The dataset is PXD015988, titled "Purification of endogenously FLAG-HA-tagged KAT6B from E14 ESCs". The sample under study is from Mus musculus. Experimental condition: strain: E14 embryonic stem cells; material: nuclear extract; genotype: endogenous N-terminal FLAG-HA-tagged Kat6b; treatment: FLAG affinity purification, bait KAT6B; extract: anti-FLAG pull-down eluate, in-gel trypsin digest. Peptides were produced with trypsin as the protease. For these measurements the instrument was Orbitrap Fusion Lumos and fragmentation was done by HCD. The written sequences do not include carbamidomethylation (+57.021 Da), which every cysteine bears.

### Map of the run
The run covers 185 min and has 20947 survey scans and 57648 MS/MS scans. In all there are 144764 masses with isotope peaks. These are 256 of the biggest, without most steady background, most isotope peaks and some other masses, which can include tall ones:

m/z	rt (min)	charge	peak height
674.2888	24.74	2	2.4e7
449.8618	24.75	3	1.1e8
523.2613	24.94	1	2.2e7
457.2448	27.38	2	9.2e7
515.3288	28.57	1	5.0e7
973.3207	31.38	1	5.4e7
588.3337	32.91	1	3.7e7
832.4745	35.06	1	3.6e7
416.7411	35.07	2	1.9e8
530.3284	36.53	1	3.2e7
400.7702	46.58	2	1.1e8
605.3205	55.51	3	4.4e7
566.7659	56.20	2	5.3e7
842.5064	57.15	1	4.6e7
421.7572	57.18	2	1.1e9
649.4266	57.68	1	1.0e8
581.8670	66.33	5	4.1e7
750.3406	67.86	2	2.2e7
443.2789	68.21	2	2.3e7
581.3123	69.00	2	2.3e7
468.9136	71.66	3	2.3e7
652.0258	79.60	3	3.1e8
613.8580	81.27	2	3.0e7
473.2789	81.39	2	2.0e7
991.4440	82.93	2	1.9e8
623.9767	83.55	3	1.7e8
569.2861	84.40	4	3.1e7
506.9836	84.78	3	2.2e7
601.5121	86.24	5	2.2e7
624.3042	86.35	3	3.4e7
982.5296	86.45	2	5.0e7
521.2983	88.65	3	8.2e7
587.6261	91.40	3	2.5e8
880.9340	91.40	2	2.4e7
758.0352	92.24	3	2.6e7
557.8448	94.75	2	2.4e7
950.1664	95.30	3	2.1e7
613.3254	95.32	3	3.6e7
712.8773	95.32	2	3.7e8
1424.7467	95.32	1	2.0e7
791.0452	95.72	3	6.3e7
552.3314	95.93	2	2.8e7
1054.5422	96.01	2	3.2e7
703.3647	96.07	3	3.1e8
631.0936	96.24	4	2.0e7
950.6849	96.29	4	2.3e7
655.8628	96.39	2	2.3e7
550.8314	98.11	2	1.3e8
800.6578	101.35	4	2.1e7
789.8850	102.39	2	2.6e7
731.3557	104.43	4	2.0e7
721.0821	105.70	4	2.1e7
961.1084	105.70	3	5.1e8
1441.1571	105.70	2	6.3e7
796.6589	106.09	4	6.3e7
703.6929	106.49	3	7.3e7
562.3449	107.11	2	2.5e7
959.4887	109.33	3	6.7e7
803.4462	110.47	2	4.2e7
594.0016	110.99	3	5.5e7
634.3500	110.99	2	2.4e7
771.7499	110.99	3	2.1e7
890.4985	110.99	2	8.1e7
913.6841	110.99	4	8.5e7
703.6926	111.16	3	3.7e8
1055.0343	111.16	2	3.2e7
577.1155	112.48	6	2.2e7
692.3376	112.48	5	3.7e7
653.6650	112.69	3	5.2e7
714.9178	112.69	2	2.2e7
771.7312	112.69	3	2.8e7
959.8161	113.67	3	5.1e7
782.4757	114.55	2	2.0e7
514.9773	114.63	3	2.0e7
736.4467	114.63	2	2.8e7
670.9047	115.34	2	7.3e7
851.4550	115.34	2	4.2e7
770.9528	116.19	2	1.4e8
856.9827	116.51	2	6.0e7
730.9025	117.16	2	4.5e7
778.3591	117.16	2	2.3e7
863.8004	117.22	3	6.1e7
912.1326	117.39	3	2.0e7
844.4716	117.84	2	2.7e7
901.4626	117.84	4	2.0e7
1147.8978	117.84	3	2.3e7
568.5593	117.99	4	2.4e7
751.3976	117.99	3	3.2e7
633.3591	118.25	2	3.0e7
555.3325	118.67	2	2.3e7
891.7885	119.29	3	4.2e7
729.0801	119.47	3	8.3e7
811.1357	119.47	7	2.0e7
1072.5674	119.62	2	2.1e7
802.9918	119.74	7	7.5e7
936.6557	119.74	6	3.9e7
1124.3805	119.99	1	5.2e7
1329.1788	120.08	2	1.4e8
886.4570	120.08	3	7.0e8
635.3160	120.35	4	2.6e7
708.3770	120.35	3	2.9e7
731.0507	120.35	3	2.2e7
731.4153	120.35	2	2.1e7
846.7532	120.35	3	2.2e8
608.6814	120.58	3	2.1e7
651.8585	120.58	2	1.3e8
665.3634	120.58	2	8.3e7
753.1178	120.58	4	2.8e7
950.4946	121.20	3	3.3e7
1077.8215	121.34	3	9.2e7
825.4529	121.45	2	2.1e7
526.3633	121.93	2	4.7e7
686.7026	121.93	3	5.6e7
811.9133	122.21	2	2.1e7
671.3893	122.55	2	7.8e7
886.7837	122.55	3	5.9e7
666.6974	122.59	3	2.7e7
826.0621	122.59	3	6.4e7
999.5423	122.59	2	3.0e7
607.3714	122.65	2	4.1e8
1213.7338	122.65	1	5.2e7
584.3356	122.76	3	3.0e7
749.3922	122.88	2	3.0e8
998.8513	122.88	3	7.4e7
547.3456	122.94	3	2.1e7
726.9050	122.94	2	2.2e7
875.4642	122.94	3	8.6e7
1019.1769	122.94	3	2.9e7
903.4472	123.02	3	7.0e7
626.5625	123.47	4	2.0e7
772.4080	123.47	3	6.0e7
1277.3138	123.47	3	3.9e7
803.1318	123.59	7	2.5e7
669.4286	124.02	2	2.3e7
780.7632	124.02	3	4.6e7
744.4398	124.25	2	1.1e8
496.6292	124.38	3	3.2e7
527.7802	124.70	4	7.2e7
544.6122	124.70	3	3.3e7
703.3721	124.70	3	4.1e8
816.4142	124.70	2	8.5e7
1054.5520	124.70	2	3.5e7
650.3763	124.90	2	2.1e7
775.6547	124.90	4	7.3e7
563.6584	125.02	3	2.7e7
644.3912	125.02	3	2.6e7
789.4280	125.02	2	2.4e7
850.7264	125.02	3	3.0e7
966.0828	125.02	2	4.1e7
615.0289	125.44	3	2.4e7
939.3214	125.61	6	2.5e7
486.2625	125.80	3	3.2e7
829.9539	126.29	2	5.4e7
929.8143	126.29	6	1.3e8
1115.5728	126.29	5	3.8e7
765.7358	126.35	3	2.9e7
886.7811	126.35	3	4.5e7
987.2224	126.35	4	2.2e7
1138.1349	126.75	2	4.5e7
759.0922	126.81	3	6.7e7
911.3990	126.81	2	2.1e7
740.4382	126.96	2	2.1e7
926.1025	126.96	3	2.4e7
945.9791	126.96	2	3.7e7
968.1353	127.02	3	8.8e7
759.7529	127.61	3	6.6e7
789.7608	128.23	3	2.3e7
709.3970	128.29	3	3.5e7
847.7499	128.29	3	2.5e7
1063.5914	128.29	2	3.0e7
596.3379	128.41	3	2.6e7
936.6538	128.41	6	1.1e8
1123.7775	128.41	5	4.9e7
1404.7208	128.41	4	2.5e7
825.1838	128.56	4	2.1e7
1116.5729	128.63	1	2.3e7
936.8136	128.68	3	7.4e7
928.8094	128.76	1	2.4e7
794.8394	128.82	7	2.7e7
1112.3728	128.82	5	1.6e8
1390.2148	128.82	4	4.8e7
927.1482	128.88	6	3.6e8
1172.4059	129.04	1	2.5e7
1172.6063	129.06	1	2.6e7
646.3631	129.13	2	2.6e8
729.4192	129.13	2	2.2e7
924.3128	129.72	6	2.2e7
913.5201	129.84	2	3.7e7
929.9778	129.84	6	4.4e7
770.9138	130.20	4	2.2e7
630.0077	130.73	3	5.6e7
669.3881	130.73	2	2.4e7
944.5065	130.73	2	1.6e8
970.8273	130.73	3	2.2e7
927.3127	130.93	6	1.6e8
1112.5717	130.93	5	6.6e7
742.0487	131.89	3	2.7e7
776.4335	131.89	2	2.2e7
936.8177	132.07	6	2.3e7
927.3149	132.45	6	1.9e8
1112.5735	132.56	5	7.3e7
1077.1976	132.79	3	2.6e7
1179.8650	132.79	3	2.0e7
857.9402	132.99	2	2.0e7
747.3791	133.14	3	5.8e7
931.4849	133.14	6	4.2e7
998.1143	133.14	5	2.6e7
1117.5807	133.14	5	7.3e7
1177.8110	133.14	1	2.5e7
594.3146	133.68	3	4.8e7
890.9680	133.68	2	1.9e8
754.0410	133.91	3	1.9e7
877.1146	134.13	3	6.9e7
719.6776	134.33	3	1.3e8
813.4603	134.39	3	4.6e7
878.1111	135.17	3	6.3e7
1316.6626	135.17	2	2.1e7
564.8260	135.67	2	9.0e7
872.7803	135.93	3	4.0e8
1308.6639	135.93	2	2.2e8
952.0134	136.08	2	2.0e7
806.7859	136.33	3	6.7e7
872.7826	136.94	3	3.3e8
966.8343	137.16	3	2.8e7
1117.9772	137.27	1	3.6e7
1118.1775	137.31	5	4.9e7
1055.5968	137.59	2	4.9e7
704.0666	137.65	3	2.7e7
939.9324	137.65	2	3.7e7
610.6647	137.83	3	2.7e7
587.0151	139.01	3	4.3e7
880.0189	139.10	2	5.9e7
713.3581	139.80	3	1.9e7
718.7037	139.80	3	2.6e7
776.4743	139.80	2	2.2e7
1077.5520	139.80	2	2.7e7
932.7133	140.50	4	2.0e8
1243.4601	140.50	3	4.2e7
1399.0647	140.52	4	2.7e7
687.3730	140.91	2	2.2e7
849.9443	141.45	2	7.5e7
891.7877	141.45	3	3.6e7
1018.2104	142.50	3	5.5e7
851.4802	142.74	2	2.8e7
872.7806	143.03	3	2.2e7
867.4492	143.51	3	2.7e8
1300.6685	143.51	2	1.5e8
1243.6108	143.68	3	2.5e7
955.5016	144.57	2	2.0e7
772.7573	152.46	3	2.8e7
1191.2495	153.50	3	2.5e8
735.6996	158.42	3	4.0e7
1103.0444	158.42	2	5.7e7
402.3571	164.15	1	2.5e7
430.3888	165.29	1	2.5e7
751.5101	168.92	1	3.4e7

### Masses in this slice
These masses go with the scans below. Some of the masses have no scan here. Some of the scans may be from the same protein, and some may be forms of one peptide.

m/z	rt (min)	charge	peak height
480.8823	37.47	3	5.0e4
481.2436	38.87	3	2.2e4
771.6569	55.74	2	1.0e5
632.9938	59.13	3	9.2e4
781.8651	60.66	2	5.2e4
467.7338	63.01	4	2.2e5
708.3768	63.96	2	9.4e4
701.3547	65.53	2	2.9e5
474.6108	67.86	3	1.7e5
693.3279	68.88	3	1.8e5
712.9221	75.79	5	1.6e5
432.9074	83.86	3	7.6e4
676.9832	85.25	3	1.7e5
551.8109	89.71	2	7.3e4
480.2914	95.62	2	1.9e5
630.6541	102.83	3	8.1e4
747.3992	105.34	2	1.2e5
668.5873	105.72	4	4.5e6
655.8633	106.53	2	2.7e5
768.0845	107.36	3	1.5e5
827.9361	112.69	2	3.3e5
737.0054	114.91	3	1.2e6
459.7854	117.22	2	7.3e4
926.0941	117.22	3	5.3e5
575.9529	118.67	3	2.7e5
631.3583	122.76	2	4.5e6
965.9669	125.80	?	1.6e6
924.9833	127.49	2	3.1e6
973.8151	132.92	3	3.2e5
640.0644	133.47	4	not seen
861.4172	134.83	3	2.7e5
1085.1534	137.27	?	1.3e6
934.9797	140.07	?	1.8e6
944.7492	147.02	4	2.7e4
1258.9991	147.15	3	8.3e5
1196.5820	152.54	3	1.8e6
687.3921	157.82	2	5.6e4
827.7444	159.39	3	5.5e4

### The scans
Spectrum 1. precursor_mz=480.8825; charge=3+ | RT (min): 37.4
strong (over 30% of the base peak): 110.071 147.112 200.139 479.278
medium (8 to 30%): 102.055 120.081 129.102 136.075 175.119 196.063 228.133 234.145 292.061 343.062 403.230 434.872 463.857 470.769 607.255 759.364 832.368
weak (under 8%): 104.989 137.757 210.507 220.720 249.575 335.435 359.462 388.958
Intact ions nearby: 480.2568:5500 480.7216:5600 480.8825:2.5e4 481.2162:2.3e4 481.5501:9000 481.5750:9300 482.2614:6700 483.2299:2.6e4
Assignment: NIDEHANEDVER (confidence 75%)
From: Ras-related protein Rab-10 (Rab10, P61027), if the peptide is right
Explained peaks: 200.139 [a2], 110.071 [imm. H], 175.119 [y1], 832.368 [y7], 607.255 [y10++], 102.055 [imm. E], 403.230 [y3], 228.133 [b2]

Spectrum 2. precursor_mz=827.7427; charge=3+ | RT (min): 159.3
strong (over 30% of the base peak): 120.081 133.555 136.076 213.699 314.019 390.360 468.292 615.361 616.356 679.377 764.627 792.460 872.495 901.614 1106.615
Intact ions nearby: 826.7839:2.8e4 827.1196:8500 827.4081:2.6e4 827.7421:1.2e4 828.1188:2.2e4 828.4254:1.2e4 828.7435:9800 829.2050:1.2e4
Assignment: QEELEACCQLLSNILEVLYR as its M+1 isotope (confidence 60%)
From: Dedicator of cytokinesis protein 1 (Dock1, Q8BUR4), if the peptide is right
Explained peaks: 1106.615 [y9], 679.377 [y5], 792.460 [y6], 136.076 [imm. Y]

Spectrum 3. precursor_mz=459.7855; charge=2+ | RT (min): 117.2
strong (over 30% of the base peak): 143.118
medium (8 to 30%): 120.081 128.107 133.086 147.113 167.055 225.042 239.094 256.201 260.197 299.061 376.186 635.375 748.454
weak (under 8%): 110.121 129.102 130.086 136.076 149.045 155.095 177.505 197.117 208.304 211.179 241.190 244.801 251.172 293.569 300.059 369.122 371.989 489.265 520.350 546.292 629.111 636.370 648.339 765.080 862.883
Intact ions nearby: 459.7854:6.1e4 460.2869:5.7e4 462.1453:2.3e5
Assignment: AVIDFLLK (confidence 50%); or AVLDFLLK (confidence 50%)
The I/L forms fit the peaks equally well.
From: Olfactory receptor MOR283-7 (Or2ag19, Q9EPF5)
Explained peaks under the best match: 143.118 [a2], 376.186 [internal IDF], 635.375 [y5], 256.201 [a3], 120.081 [imm. F], 260.197 [y2], 748.454 [y6], 147.113 [y1], 129.102 [y1-H2O], 520.350 [y4], 130.086 [y1-NH3], 546.292 [b5]

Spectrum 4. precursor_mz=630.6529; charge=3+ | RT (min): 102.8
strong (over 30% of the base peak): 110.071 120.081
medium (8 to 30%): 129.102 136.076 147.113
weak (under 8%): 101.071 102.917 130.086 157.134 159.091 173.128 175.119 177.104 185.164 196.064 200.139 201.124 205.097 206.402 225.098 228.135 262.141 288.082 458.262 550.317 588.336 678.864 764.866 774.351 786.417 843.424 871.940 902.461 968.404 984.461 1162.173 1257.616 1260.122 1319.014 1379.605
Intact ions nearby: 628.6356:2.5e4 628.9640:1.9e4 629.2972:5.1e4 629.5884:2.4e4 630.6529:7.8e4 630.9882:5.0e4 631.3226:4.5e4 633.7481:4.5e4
Assignment: FGDDVVEIIKDSNPVDK (confidence 99%)
From: Dedicator of cytokinesis protein 6 (Dock6, Q8VDR9)
Explained peaks: 120.081 [imm. F], 129.102 [y1-H2O], 147.113 [y1], 871.940 [y16++], 205.097 [b2], 902.461 [y8], 177.104 [a2], 843.424 [y15++], 262.141 [y2], 774.351 [y7], 130.086 [y1-NH3], 678.864 [y12++], 288.082 [internal GDD], 458.262 [y4]

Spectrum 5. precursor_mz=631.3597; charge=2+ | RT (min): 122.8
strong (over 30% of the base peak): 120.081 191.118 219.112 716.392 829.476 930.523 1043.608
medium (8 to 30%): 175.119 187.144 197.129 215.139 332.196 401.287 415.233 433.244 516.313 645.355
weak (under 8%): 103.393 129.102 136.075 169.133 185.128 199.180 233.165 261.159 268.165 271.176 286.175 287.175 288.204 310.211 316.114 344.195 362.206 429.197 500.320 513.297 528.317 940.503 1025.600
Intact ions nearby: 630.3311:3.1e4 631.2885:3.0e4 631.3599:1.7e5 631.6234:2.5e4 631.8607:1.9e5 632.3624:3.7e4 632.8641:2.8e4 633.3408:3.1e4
Assignment: AFLTLAEDILR (confidence 99%)
From: Ras-related protein Rab-10 (Rab10, P61027)
Explained peaks: 219.112 [b2], 191.118 [a2], 716.392 [y6], 930.523 [y8], 120.081 [imm. F], 829.476 [y7], 1043.608 [y9], 645.355 [y5], 215.139 [internal LT], 401.287 [y3], 175.119 [y1], 415.233 [b4-H2O], 187.144 [internal LT-CO], 332.196 [b3], 516.313 [y4], 433.244 [b4], 197.129 [internal LT-H2O], 268.165 [internal TLA-H2O], 233.165 [internal FL-CO], 344.195 [internal FLT-H2O], 288.204 [y2], 261.159 [internal FL], 1025.600 [y9-H2O], 362.206 [internal FLT], 316.114 [internal AED], 286.175 [internal TLA], 429.197 [internal LAED], 528.317 [b5-H2O], 185.128 [internal LA], 271.176 [y2-NH3]

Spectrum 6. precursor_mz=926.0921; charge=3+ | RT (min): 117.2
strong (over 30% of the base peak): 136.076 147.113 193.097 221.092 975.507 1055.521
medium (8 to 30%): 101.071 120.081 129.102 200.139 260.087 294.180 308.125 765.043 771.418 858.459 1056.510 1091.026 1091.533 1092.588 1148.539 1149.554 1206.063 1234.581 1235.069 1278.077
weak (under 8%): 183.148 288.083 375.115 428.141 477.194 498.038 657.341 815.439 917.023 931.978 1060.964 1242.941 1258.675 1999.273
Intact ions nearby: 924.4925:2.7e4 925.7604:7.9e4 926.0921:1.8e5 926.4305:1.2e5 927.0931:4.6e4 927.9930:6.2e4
Assignment: GYSGDDACSFSSFRPATLTVTNFFK as its M+1 isotope (confidence 99%)
From: Dedicator of cytokinesis protein 6 (Dock6, Q8VDR9)
Explained peaks: 193.097 [a2], 136.076 [imm. Y], 221.092 [b2], 1055.521 [y18++], 975.507 [y17++], 147.113 [y1], 1091.533 [y19++ isotope], 129.102 [y1-H2O], 1278.077 [y23++], 858.459 [y15++], 294.180 [y2], 120.081 [imm. F], 771.418 [y13++], 1234.581 [y22++], 1206.063 [y21++], 260.087 [internal SGD], 1148.539 [y20++], 1091.026 [y19++], 308.125 [b3], 375.115 [internal SGDD], 931.978 [y16++], 288.083 [internal GDD]

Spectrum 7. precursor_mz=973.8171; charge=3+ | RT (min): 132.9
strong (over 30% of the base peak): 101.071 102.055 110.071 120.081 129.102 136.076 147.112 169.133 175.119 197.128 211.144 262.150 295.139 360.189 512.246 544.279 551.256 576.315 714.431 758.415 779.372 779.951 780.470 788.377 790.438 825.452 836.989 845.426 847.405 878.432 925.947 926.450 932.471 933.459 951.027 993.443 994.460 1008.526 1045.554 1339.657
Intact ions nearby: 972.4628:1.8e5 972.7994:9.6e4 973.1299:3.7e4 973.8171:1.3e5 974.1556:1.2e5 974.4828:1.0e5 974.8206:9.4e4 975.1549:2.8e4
Assignment: LQEAFTKIMHQSSGWERVFGTYFR as its M+1 isotope (confidence 60%)
From: Dedicator of cytokinesis protein 6 (Dock6, Q8VDR9), if the peptide is right
Explained peaks: 136.076 [imm. Y], 120.081 [imm. F], 110.071 [imm. H], 1045.554 [y8], 101.071 [imm. Q], 102.055 [imm. E], 175.119 [y1], 994.460 [y16++]

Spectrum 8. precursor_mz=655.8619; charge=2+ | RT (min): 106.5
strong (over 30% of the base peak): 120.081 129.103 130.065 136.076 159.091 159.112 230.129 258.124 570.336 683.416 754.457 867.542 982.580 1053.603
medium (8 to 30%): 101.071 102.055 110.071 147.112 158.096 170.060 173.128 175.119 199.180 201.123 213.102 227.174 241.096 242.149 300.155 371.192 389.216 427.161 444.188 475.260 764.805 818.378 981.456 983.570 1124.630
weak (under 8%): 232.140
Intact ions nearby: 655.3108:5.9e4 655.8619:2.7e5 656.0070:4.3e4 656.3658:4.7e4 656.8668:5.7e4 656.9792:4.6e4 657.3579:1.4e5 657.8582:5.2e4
Assignment: WAADLALPQLGR (confidence 99%)
From: Dedicator of cytokinesis protein 6 (Dock6, Q8VDR9)
Explained peaks: 570.336 [y5], 159.091 [imm. W], 1053.603 [y10], 754.457 [y7], 258.124 [b2], 230.129 [a2], 867.542 [y8], 683.416 [y6], 982.580 [y9], 101.071 [imm. Q], 175.119 [y1], 1124.630 [y11], 242.149 [internal QL], 444.188 [b4], 371.192 [internal AADL], 300.155 [internal ADL], 232.140 [y2]

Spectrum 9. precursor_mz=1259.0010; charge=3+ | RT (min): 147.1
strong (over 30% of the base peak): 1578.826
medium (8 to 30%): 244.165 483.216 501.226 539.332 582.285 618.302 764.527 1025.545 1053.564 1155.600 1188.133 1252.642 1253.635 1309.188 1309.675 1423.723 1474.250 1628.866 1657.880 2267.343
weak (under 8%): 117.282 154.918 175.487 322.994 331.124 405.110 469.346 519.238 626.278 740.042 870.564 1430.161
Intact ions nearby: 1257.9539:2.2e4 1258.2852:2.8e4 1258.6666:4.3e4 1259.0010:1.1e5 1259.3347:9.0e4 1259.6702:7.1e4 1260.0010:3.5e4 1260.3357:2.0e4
Assignment: SSSSLGVPLTEVIEPLDFEDVLLSRPPEVEPGPLR as its M+1 isotope (confidence 60%)
From: Dedicator of cytokinesis protein 6 (Dock6, Q8VDR9), if the peptide is right
Explained peaks: 1578.826 [y28++], 1188.133 [y21++], 501.226 [b6-H2O], 1252.642 [y22++], 539.332 [y5], 1309.188 [y23++], 1025.545 [y18++], 1657.880 [b31-H2O++], 618.302 [b7], 519.238 [b6], 331.124 [b4-H2O]

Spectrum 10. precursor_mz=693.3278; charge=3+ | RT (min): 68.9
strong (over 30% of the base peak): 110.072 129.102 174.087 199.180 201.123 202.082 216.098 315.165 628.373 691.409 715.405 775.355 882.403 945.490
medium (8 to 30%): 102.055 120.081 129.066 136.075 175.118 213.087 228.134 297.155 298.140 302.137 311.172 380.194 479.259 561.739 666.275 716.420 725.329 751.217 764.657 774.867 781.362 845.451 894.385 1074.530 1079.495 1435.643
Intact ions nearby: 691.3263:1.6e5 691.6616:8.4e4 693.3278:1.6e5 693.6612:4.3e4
Assignment: NSLSQVEDMETESPEVKR (confidence 99%)
From: Bromodomain PHD finger transcription factor (Bptf, A2A654)
Explained peaks: 174.087 [a2], 628.373 [y5], 882.403 [y15++], 202.082 [b2], 315.165 [b3], 945.490 [y8], 216.098 [internal SQ], 715.405 [y6], 201.123 [internal SL], 774.867 [y13++], 725.329 [y12++], 1074.530 [y9], 175.118 [y1], 298.140 [b3-NH3], 297.155 [b3-H2O], 102.055 [imm. E], 228.134 [internal QV]

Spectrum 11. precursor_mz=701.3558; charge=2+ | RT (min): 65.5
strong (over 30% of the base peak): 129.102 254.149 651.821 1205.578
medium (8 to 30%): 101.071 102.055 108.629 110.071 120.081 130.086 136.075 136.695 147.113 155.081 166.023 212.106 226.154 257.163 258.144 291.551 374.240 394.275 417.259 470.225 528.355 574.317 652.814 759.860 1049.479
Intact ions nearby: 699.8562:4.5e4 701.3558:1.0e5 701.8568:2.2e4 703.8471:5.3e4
Assignment: VPGVTDCVAEVQK (confidence 99%)
From: Bromodomain PHD finger transcription factor (Bptf, A2A654)
Explained peaks: 651.821 [y12++], 129.102 [y1-H2O], 254.149 [b3], 1205.578 [y11], 147.113 [y1], 155.081 [internal PG], 574.317 [y5], 258.144 [y2-NH3], 374.240 [y3], 470.225 [internal PGVTD], 130.086 [y1-NH3], 102.055 [imm. E], 226.154 [a3], 101.071 [imm. Q]

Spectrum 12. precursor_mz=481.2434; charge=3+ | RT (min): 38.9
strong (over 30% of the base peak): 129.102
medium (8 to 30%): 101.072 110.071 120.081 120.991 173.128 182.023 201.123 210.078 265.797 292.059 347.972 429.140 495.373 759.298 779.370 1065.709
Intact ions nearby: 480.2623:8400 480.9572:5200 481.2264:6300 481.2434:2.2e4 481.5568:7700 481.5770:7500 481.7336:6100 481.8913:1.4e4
Assignment: no reliable match

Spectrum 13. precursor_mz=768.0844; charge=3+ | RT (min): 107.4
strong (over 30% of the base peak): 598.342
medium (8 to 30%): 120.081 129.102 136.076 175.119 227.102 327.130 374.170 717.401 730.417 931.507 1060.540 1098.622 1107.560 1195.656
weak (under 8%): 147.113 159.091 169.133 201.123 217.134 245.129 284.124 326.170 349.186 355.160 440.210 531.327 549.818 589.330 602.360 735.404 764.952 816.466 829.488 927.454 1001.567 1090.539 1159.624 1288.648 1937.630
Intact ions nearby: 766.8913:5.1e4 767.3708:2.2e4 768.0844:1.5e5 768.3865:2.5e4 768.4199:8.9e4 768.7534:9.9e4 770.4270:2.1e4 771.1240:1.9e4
Assignment: LPGGDLSLPGEAPPATVQAATLAR (confidence 90%)
From: Dedicator of cytokinesis protein 6 (Dock6, Q8VDR9)
Explained peaks: 598.342 [y12++], 1107.560 [b12], 1098.622 [y11], 1195.656 [y12], 730.417 [y7], 327.130 [internal PGGD], 175.119 [y1], 284.124 [internal PGE], 589.330 [y12-H2O++], 531.327 [y5], 440.210 [b5], 355.160 [internal PGEA], 201.123 [internal LS], 549.818 [y11++], 602.360 [y6], 735.404 [b8-H2O], 1001.567 [y10], 829.488 [y8]

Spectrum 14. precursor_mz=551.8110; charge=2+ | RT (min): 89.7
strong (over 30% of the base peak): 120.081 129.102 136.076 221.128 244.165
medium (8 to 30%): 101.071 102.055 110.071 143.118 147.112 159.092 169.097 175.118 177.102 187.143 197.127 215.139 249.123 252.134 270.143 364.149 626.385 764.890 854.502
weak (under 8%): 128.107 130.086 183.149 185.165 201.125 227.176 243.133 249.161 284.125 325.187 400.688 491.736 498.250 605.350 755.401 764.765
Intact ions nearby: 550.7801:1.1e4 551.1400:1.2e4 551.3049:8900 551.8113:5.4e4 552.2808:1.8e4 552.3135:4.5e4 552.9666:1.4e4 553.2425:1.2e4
Assignment: TFDLPATIPK (confidence 99%)
From: Intercellular adhesion molecule 1 (Icam1, P13597)
Explained peaks: 221.128 [a2], 120.081 [imm. F], 129.102 [y1-H2O], 244.165 [y2], 249.123 [b2], 364.149 [b3], 187.143 [internal TI-CO], 626.385 [y6], 252.134 [internal PAT-H2O], 147.112 [y1], 215.139 [internal TI], 854.502 [y8], 270.143 [internal PAT], 197.127 [internal TI-H2O], 169.097 [internal PA], 130.086 [y1-NH3]

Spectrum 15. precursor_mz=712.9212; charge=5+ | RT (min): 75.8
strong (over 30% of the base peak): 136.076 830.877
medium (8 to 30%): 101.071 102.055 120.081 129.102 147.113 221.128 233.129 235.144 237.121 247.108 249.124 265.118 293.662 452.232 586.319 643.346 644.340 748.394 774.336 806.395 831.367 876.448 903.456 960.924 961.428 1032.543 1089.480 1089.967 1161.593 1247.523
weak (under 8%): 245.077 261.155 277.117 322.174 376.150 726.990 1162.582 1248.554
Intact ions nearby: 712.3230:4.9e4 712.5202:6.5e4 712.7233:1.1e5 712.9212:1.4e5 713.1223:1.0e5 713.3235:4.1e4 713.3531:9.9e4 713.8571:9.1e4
Assignment: VYCESDKEYHHVLPYQEAEDYPYGPVENK as its M+2 isotope (confidence 85%)
From: Bromodomain PHD finger transcription factor (Bptf, A2A654)
Explained peaks: 136.076 [imm. Y], 830.877 [b13++], 903.456 [y8], 643.346 [y6], 452.232 [y8++], 774.336 [b12++], 235.144 [a2], 961.428 [b15++ isotope], 101.071 [imm. Q], 586.319 [y5], 129.102 [y1-H2O], 102.055 [imm. E], 806.395 [y7], 1089.480 [b17++], 293.662 [y5++], 960.924 [b15++], 147.113 [y1], 322.174 [y6++], 376.150 [internal DYP], 261.155 [y2], 245.077 [internal ED]

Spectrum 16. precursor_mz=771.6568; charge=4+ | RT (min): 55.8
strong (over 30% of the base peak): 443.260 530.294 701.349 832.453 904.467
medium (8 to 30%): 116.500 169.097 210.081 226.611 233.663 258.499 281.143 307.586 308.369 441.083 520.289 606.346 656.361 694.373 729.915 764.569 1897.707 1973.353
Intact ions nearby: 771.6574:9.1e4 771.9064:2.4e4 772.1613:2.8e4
Assignment: RLEQQKPAVIAASTTSPANNTSSTVSPAQK as its M+1 isotope (confidence 55%)
From: Bromodomain PHD finger transcription factor (Bptf, A2A654), if the peptide is right
Explained peaks: 443.260 [y4], 530.294 [y5], 904.467 [y9], 701.349 [y14++], 832.453 [b16-H2O++], 169.097 [internal PA]

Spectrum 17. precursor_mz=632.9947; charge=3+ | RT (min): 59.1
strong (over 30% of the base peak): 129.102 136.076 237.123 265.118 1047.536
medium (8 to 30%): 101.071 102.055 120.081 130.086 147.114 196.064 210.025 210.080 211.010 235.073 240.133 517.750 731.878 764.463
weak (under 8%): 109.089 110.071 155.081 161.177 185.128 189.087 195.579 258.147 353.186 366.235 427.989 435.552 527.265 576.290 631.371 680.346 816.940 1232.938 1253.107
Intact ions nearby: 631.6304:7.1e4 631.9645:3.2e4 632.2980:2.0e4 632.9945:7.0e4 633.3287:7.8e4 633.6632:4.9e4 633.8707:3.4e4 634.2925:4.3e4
Assignment: TYVASAEKPGVNEQLYK (confidence 90%)
From: Dedicator of cytokinesis protein 1 (Dock1, Q8BUR4)
Explained peaks: 237.123 [a2], 129.102 [y1-H2O], 136.076 [imm. Y], 265.118 [b2], 1047.536 [y9], 731.878 [y13++], 147.114 [y1], 101.071 [imm. Q], 240.133 [internal EK-H2O], 130.086 [y1-NH3], 102.055 [imm. E], 816.940 [y15++], 258.147 [internal EK], 155.081 [internal PG]

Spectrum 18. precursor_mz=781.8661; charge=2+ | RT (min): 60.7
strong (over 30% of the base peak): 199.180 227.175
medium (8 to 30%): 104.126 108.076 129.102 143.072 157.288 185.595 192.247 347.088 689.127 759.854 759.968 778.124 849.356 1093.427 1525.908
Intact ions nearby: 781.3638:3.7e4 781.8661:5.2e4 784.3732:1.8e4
Assignment: LIIEEDTDNENEK as its M+1 isotope (confidence 90%)
From: Bromodomain PHD finger transcription factor (Bptf, A2A654)
Explained peaks: 199.180 [a2], 227.175 [b2], 1093.427 [y9], 849.356 [y7], 129.102 [y1-H2O]

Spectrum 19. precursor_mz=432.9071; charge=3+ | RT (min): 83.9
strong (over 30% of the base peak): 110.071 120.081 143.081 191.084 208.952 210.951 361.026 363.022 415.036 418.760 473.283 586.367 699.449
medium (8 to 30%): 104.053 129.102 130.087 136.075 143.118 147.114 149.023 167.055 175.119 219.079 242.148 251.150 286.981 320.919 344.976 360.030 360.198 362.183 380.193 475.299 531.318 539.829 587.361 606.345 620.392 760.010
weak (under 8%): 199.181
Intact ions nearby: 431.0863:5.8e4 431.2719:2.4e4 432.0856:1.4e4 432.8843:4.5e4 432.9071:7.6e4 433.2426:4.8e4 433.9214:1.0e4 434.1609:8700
Assignment: SMELHLLLGQR (confidence 99%)
From: Dedicator of cytokinesis protein 6 (Dock6, Q8VDR9)
Explained peaks: 473.283 [y4], 191.084 [a2], 110.071 [imm. H], 418.760 [y7++], 586.367 [y5], 699.449 [y6], 360.198 [y3], 175.119 [y1], 380.193 [internal ELH], 531.318 [y9-NH3++], 539.829 [y9++], 362.183 [internal ELH-H2O], 475.299 [y8++], 104.053 [imm. M], 219.079 [b2]

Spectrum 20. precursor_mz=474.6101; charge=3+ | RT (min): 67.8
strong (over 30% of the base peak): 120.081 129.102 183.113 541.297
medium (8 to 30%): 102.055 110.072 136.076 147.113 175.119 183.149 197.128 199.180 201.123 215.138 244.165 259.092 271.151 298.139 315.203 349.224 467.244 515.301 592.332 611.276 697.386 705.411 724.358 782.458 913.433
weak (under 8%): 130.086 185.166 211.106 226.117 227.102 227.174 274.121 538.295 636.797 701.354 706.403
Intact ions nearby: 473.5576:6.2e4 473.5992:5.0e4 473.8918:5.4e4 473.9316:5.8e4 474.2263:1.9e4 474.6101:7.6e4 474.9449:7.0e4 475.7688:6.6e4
Assignment: KIICPIGVPEAPK (confidence 99%)
From: Bromodomain PHD finger transcription factor (Bptf, A2A654)
Explained peaks: 129.102 [y1-H2O], 541.297 [y5], 244.165 [y2], 271.151 [y5++], 515.301 [b4], 697.386 [y7], 147.113 [y1], 315.203 [y3], 102.055 [imm. E], 298.139 [internal PEA], 782.458 [b7], 130.086 [y1-NH3]

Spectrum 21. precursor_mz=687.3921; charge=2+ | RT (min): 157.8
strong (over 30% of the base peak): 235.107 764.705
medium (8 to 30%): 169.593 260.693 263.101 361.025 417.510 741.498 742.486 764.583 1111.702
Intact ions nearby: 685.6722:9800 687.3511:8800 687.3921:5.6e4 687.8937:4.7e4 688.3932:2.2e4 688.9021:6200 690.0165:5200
Assignment: DFEQLINIILR (confidence 60%)
From: RNA polymerase I-specific transcription initiation factor RRN3 (Rrn3, B2RS91), if the peptide is right
Explained peaks: 235.107 [a2], 741.498 [y6], 263.101 [b2], 1111.702 [y9]

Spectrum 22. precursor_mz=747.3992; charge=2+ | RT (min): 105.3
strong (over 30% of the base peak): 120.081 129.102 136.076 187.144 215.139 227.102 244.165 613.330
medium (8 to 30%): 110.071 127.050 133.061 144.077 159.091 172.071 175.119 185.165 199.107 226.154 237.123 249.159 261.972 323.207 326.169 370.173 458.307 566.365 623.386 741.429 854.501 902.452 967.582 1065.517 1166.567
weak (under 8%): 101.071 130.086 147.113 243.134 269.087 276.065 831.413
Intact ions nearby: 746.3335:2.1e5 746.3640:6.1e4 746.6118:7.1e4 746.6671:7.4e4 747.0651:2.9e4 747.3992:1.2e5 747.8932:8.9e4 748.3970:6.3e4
Assignment: TILTYAEEDIGLR (confidence 90%)
From: Dedicator of cytokinesis protein 6 (Dock6, Q8VDR9)
Explained peaks: 187.144 [a2], 215.139 [b2], 136.076 [imm. Y], 1166.567 [y10], 902.452 [y8], 1065.517 [y9], 175.119 [y1], 458.307 [y4], 831.413 [y7]

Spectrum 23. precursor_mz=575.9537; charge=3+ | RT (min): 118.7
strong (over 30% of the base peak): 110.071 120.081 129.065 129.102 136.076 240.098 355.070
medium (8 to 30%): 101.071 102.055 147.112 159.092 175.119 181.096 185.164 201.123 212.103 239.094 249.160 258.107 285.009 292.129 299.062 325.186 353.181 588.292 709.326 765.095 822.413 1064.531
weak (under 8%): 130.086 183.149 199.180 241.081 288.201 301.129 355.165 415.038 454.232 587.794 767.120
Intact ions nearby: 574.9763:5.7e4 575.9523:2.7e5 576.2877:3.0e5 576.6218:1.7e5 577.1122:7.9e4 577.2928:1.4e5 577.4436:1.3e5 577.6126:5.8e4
Assignment: EQLYQEIIHYFDK (confidence 90%)
From: Dedicator of cytokinesis protein 1 (Dock1, Q8BUR4)
Explained peaks: 136.076 [imm. Y], 120.081 [imm. F], 240.098 [b2-H2O], 129.102 [y1-H2O], 110.071 [imm. H], 588.292 [y9-NH3++], 709.326 [y5], 102.055 [a1], 101.071 [imm. Q], 822.413 [y6], 1064.531 [y8], 258.107 [b2], 147.112 [y1], 292.129 [internal YQ], 353.181 [b3-H2O], 355.165 [y5++], 587.794 [y9-H2O++], 241.081 [b2-NH3], 130.086 [y1-NH3], 301.129 [internal HY]

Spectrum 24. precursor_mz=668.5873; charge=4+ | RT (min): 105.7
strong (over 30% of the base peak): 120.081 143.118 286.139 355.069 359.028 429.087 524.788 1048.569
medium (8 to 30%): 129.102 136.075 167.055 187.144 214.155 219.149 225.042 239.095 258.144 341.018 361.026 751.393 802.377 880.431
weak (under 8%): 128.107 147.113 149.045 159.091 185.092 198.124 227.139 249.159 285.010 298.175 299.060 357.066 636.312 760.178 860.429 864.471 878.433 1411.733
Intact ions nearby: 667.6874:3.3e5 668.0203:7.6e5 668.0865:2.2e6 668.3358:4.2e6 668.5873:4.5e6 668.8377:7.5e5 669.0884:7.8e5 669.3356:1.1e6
Assignment: TVISMGRDSELIGNFVACM[Oxidation]TAILR as its M+1 isotope (confidence 10%); or TVISMGRDSELIGN[Deamidated]FVACM[Oxidation]TAILR (confidence 10%); or EGELSQAKKATVGQAEEATIDHTEK as its M+1 isotope (confidence 5%)
From: Dedicator of cytokinesis protein 1 (Dock1, Q8BUR4), if the peptide is right
Explained peaks under the best match: 120.081 [imm. F], 880.431 [y7], 802.377 [b15-NH3++], 860.429 [b8]

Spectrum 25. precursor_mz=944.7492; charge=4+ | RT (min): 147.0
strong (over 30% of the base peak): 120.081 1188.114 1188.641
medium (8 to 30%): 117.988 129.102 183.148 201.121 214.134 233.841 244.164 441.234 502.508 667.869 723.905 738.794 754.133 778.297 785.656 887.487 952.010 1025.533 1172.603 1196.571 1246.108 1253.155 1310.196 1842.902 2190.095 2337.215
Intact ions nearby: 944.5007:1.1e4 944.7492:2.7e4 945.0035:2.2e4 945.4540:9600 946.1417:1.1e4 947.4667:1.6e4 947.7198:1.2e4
Assignment: SSSSLGVPLTEVIEPLDFEDVLLSRPPEVEPGPLR as its M+2 isotope (confidence 60%)
From: Dedicator of cytokinesis protein 6 (Dock6, Q8VDR9), if the peptide is right
Explained peaks: 120.081 [imm. F], 1188.114 [y21++], 887.487 [y16++], 1025.533 [y18++], 723.905 [y13++], 952.010 [y17++]

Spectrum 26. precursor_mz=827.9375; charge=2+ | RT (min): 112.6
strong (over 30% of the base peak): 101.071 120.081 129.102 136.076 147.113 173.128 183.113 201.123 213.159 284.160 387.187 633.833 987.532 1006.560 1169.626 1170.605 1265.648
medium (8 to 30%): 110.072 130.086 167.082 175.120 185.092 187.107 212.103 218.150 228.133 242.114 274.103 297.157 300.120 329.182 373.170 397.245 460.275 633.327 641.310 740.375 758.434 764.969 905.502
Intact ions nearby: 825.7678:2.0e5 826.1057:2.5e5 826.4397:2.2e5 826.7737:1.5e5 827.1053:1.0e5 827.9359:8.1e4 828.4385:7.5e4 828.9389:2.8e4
Assignment: LSADVYTFNALIEAK (confidence 99%)
From: Small ribosomal subunit protein mS39 (Ptcd3, Q14C51)
Explained peaks: 120.081 [imm. F], 201.123 [b2], 1169.626 [y10], 129.102 [y1-H2O], 136.076 [imm. Y], 1006.560 [y9], 173.128 [a2], 387.187 [b4], 183.113 [b2-H2O], 147.113 [y1], 758.434 [y7], 274.103 [internal SAD], 373.170 [internal SADV], 905.502 [y8], 130.086 [y1-NH3], 329.182 [y3-H2O], 218.150 [y2], 460.275 [y4]

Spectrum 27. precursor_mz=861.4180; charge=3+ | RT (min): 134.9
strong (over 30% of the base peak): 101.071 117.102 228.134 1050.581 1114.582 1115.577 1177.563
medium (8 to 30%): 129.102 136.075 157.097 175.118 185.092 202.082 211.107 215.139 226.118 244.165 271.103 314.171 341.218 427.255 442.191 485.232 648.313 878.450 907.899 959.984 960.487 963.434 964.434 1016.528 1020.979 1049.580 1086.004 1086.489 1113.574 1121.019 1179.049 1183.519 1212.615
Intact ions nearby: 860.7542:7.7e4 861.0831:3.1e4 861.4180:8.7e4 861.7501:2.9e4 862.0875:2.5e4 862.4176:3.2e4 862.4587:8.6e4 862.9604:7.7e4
Assignment: VQLAELIDCLDKGYWEAELCR as its M+1 isotope (confidence 90%)
From: Bromodomain PHD finger transcription factor (Bptf, A2A654)
Explained peaks: 228.134 [b2], 1177.563 [y19++], 101.071 [imm. Q], 1183.519 [y9], 211.107 [b2-NH3], 1121.019 [y18++], 136.075 [imm. Y], 341.218 [b3], 964.434 [y15++], 314.171 [internal LAE], 175.118 [y1], 963.434 [y7], 1020.979 [y16++], 648.313 [y5], 907.899 [y14++], 427.255 [internal LAEL]

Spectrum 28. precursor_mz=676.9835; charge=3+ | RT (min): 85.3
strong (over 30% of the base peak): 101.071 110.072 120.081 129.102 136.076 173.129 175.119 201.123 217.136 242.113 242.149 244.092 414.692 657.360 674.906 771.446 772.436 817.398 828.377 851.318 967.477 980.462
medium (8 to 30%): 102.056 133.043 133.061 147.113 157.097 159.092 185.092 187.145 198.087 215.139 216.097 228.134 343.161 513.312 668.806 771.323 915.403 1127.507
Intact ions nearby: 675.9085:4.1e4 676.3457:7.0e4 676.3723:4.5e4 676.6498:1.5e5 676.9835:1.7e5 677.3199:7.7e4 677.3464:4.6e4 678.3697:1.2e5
Assignment: DQVLDDVSIQSPGPNCQR as its M+1 isotope (confidence 85%)
From: Bromodomain PHD finger transcription factor (Bptf, A2A654)
Explained peaks: 244.092 [b2], 828.377 [y7], 175.119 [y1], 414.692 [y7++], 101.071 [imm. Q], 967.477 [b9-H2O], 242.113 [internal SPG], 915.403 [y8], 216.097 [a2], 343.161 [b3], 133.043 [imm. C(cam)]

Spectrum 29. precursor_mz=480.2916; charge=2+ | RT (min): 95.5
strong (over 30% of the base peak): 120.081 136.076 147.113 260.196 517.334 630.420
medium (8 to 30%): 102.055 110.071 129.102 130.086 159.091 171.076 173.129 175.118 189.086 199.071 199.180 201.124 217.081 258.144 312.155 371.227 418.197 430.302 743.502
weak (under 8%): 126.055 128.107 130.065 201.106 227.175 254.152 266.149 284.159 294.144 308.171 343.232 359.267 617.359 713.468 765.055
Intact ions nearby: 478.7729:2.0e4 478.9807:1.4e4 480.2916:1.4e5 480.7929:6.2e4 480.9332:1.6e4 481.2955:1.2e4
Assignment: ESILSAVLK (confidence 99%)
From: Dedicator of cytokinesis protein 6 (Dock6, Q8VDR9)
Explained peaks: 517.334 [y5], 630.420 [y6], 260.196 [y2], 147.113 [y1], 258.144 [internal SAV], 129.102 [y1-H2O], 199.071 [b2-H2O], 199.180 [internal IL-CO], 312.155 [b3-H2O], 102.055 [a1], 217.081 [b2], 371.227 [internal LSAV], 201.124 [internal SI], 743.502 [y7], 189.086 [a2], 430.302 [y4], 173.129 [internal SI-CO], 130.086 [y1-NH3], 359.267 [y3], 227.175 [internal IL]

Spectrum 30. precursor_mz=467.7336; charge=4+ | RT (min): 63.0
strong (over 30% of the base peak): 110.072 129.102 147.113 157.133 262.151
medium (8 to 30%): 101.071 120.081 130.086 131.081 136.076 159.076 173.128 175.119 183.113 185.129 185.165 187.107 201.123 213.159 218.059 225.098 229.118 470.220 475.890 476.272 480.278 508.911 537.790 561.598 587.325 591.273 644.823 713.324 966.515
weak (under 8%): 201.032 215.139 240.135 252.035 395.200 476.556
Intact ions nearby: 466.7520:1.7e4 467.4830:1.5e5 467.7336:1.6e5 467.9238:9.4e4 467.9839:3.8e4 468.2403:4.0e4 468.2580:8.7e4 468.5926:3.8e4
Assignment: AISAVHSLLCSHDVDSR as its M+1 isotope (confidence 75%)
From: Dedicator of cytokinesis protein 6 (Dock6, Q8VDR9), if the peptide is right
Explained peaks: 157.133 [a2], 262.151 [y2], 110.072 [imm. H], 201.123 [internal IS], 561.598 [y15+++], 175.119 [y1], 475.890 [y12+++], 591.273 [y5], 173.128 [internal IS-CO], 185.129 [b2], 713.324 [y12++], 159.076 [internal SA], 183.113 [internal IS-H2O], 225.098 [internal HS], 131.081 [internal SA-CO], 508.911 [y13+++]

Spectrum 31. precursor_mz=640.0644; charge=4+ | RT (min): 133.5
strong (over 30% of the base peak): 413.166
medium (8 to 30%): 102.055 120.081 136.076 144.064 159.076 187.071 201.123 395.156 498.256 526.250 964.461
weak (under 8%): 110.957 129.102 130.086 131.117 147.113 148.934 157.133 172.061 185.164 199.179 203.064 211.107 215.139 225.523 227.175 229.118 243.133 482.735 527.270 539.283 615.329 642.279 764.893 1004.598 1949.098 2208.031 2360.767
Assignment: DAVQDFLHEIYFLPDHPELEK as its M+2 isotope (confidence 75%); or DAVQ[Deamidated]DFLHEIYFLPDHPELEK as its M+1 isotope (confidence 10%)
Deamidation and a 13C precursor both add about 1 Da.
From: Serine/threonine-protein kinase ATR (Atr, Q9JKK8)
Explained peaks under the best match: 120.081 [imm. F], 187.071 [b2], 159.076 [a2], 964.461 [y8], 102.055 [imm. E], 136.076 [imm. Y], 147.113 [y1], 539.283 [y9++], 615.329 [y5], 482.735 [y8++], 130.086 [y1-NH3], 129.102 [y1-H2O]

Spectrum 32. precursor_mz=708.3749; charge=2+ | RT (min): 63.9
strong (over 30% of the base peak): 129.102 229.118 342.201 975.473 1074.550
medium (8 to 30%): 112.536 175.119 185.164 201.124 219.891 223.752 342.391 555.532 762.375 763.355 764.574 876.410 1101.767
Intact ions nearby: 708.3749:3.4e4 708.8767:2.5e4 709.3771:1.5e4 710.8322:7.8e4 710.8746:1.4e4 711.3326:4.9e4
Assignment: EVLVVNSQGEVSR (confidence 99%)
From: Bromodomain PHD finger transcription factor (Bptf, A2A654)
Explained peaks: 229.118 [b2], 975.473 [y9], 342.201 [b3], 1074.550 [y10], 762.375 [y7], 876.410 [y8], 201.124 [a2], 175.119 [y1]

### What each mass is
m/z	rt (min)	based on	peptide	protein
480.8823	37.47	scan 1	NIDEHANEDVER (uncertain)	Rab10, if the peptide is right
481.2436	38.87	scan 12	unassigned	-
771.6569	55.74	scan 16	RLEQQKPAVIAASTTSPANNTSSTVSPAQK as its M+1 isotope (uncertain)	Bptf, if the peptide is right
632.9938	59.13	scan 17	TYVASAEKPGVNEQLYK	Dock1
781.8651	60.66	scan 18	LIIEEDTDNENEK as its M+1 isotope	Bptf
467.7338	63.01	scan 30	AISAVHSLLCSHDVDSR as its M+1 isotope (uncertain)	Dock6, if the peptide is right
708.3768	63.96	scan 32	EVLVVNSQGEVSR	Bptf
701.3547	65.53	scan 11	VPGVTDCVAEVQK	Bptf
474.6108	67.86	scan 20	KIICPIGVPEAPK	Bptf
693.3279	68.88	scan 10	NSLSQVEDMETESPEVKR	Bptf
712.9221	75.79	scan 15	VYCESDKEYHHVLPYQEAEDYPYGPVENK as its M+2 isotope	Bptf
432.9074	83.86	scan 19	SMELHLLLGQR	Dock6
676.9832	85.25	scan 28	DQVLDDVSIQSPGPNCQR as its M+1 isotope	Bptf
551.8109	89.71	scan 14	TFDLPATIPK	Icam1
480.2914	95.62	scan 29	ESILSAVLK	Dock6
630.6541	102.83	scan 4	FGDDVVEIIKDSNPVDK	Dock6
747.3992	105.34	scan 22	TILTYAEEDIGLR	Dock6
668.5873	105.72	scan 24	TVISMGRDSELIGNFVACM[Oxidation]TAILR as its M+1 isotope (only a guess)	Dock1, if the peptide is right
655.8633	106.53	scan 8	WAADLALPQLGR	Dock6
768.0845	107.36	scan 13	LPGGDLSLPGEAPPATVQAATLAR	Dock6
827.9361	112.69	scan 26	LSADVYTFNALIEAK	Ptcd3
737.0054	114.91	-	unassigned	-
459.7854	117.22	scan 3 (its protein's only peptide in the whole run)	AVIDFLLK (I or L uncertain)	Or2ag19 (rests on one peptide)
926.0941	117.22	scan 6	GYSGDDACSFSSFRPATLTVTNFFK as its M+1 isotope	Dock6
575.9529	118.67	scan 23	EQLYQEIIHYFDK	Dock1
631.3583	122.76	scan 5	AFLTLAEDILR	Rab10
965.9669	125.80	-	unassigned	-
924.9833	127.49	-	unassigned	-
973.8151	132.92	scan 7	LQEAFTKIMHQSSGWERVFGTYFR as its M+1 isotope (uncertain)	Dock6, if the peptide is right
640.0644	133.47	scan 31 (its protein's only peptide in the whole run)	DAVQDFLHEIYFLPDHPELEK as its M+2 isotope (uncertain)	Atr (rests on one peptide)
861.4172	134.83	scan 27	VQLAELIDCLDKGYWEAELCR as its M+1 isotope	Bptf
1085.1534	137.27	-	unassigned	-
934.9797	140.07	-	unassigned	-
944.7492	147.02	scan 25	SSSSLGVPLTEVIEPLDFEDVLLSRPPEVEPGPLR as its M+2 isotope (uncertain)	Dock6, if the peptide is right
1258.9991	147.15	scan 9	SSSSLGVPLTEVIEPLDFEDVLLSRPPEVEPGPLR as its M+1 isotope (uncertain)	Dock6, if the peptide is right
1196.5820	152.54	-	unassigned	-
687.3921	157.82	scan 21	DFEQLINIILR (uncertain)	Rrn3, if the peptide is right
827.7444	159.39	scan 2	QEELEACCQLLSNILEVLYR as its M+1 isotope (uncertain)	Dock1, if the peptide is right

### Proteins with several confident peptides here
- Scans 4, 6, 8, 13, 19, 22 and 29: 7 peptides of Dedicator of cytokinesis protein 6 (Dock6, Q8VDR9). These scans cover residues 435-459, 840-863, 974-984, 1305-1316, 1443-1451, 1564-1576 and 1827-1843 of its 2080 residues. Scans 7, 9, 25 and 30 may belong here too.
- Scans 10, 11, 15, 18, 20, 27, 28 and 32: 8 peptides of Bromodomain PHD finger transcription factor (Bptf, A2A654). These scans cover residues 344-372, 451-463, 489-501, 510-530, 823-835, 1292-1309, 1653-1670 and 1967-1979 of its 3036 residues. Scan 16 may belong here too.
- Scans 17 and 23: 2 peptides of Dedicator of cytokinesis protein 1 (Dock1, Q8BUR4). These scans cover residues 721-737 and 1274-1286 of its 1865 residues. Scans 2 and 24 may belong here too.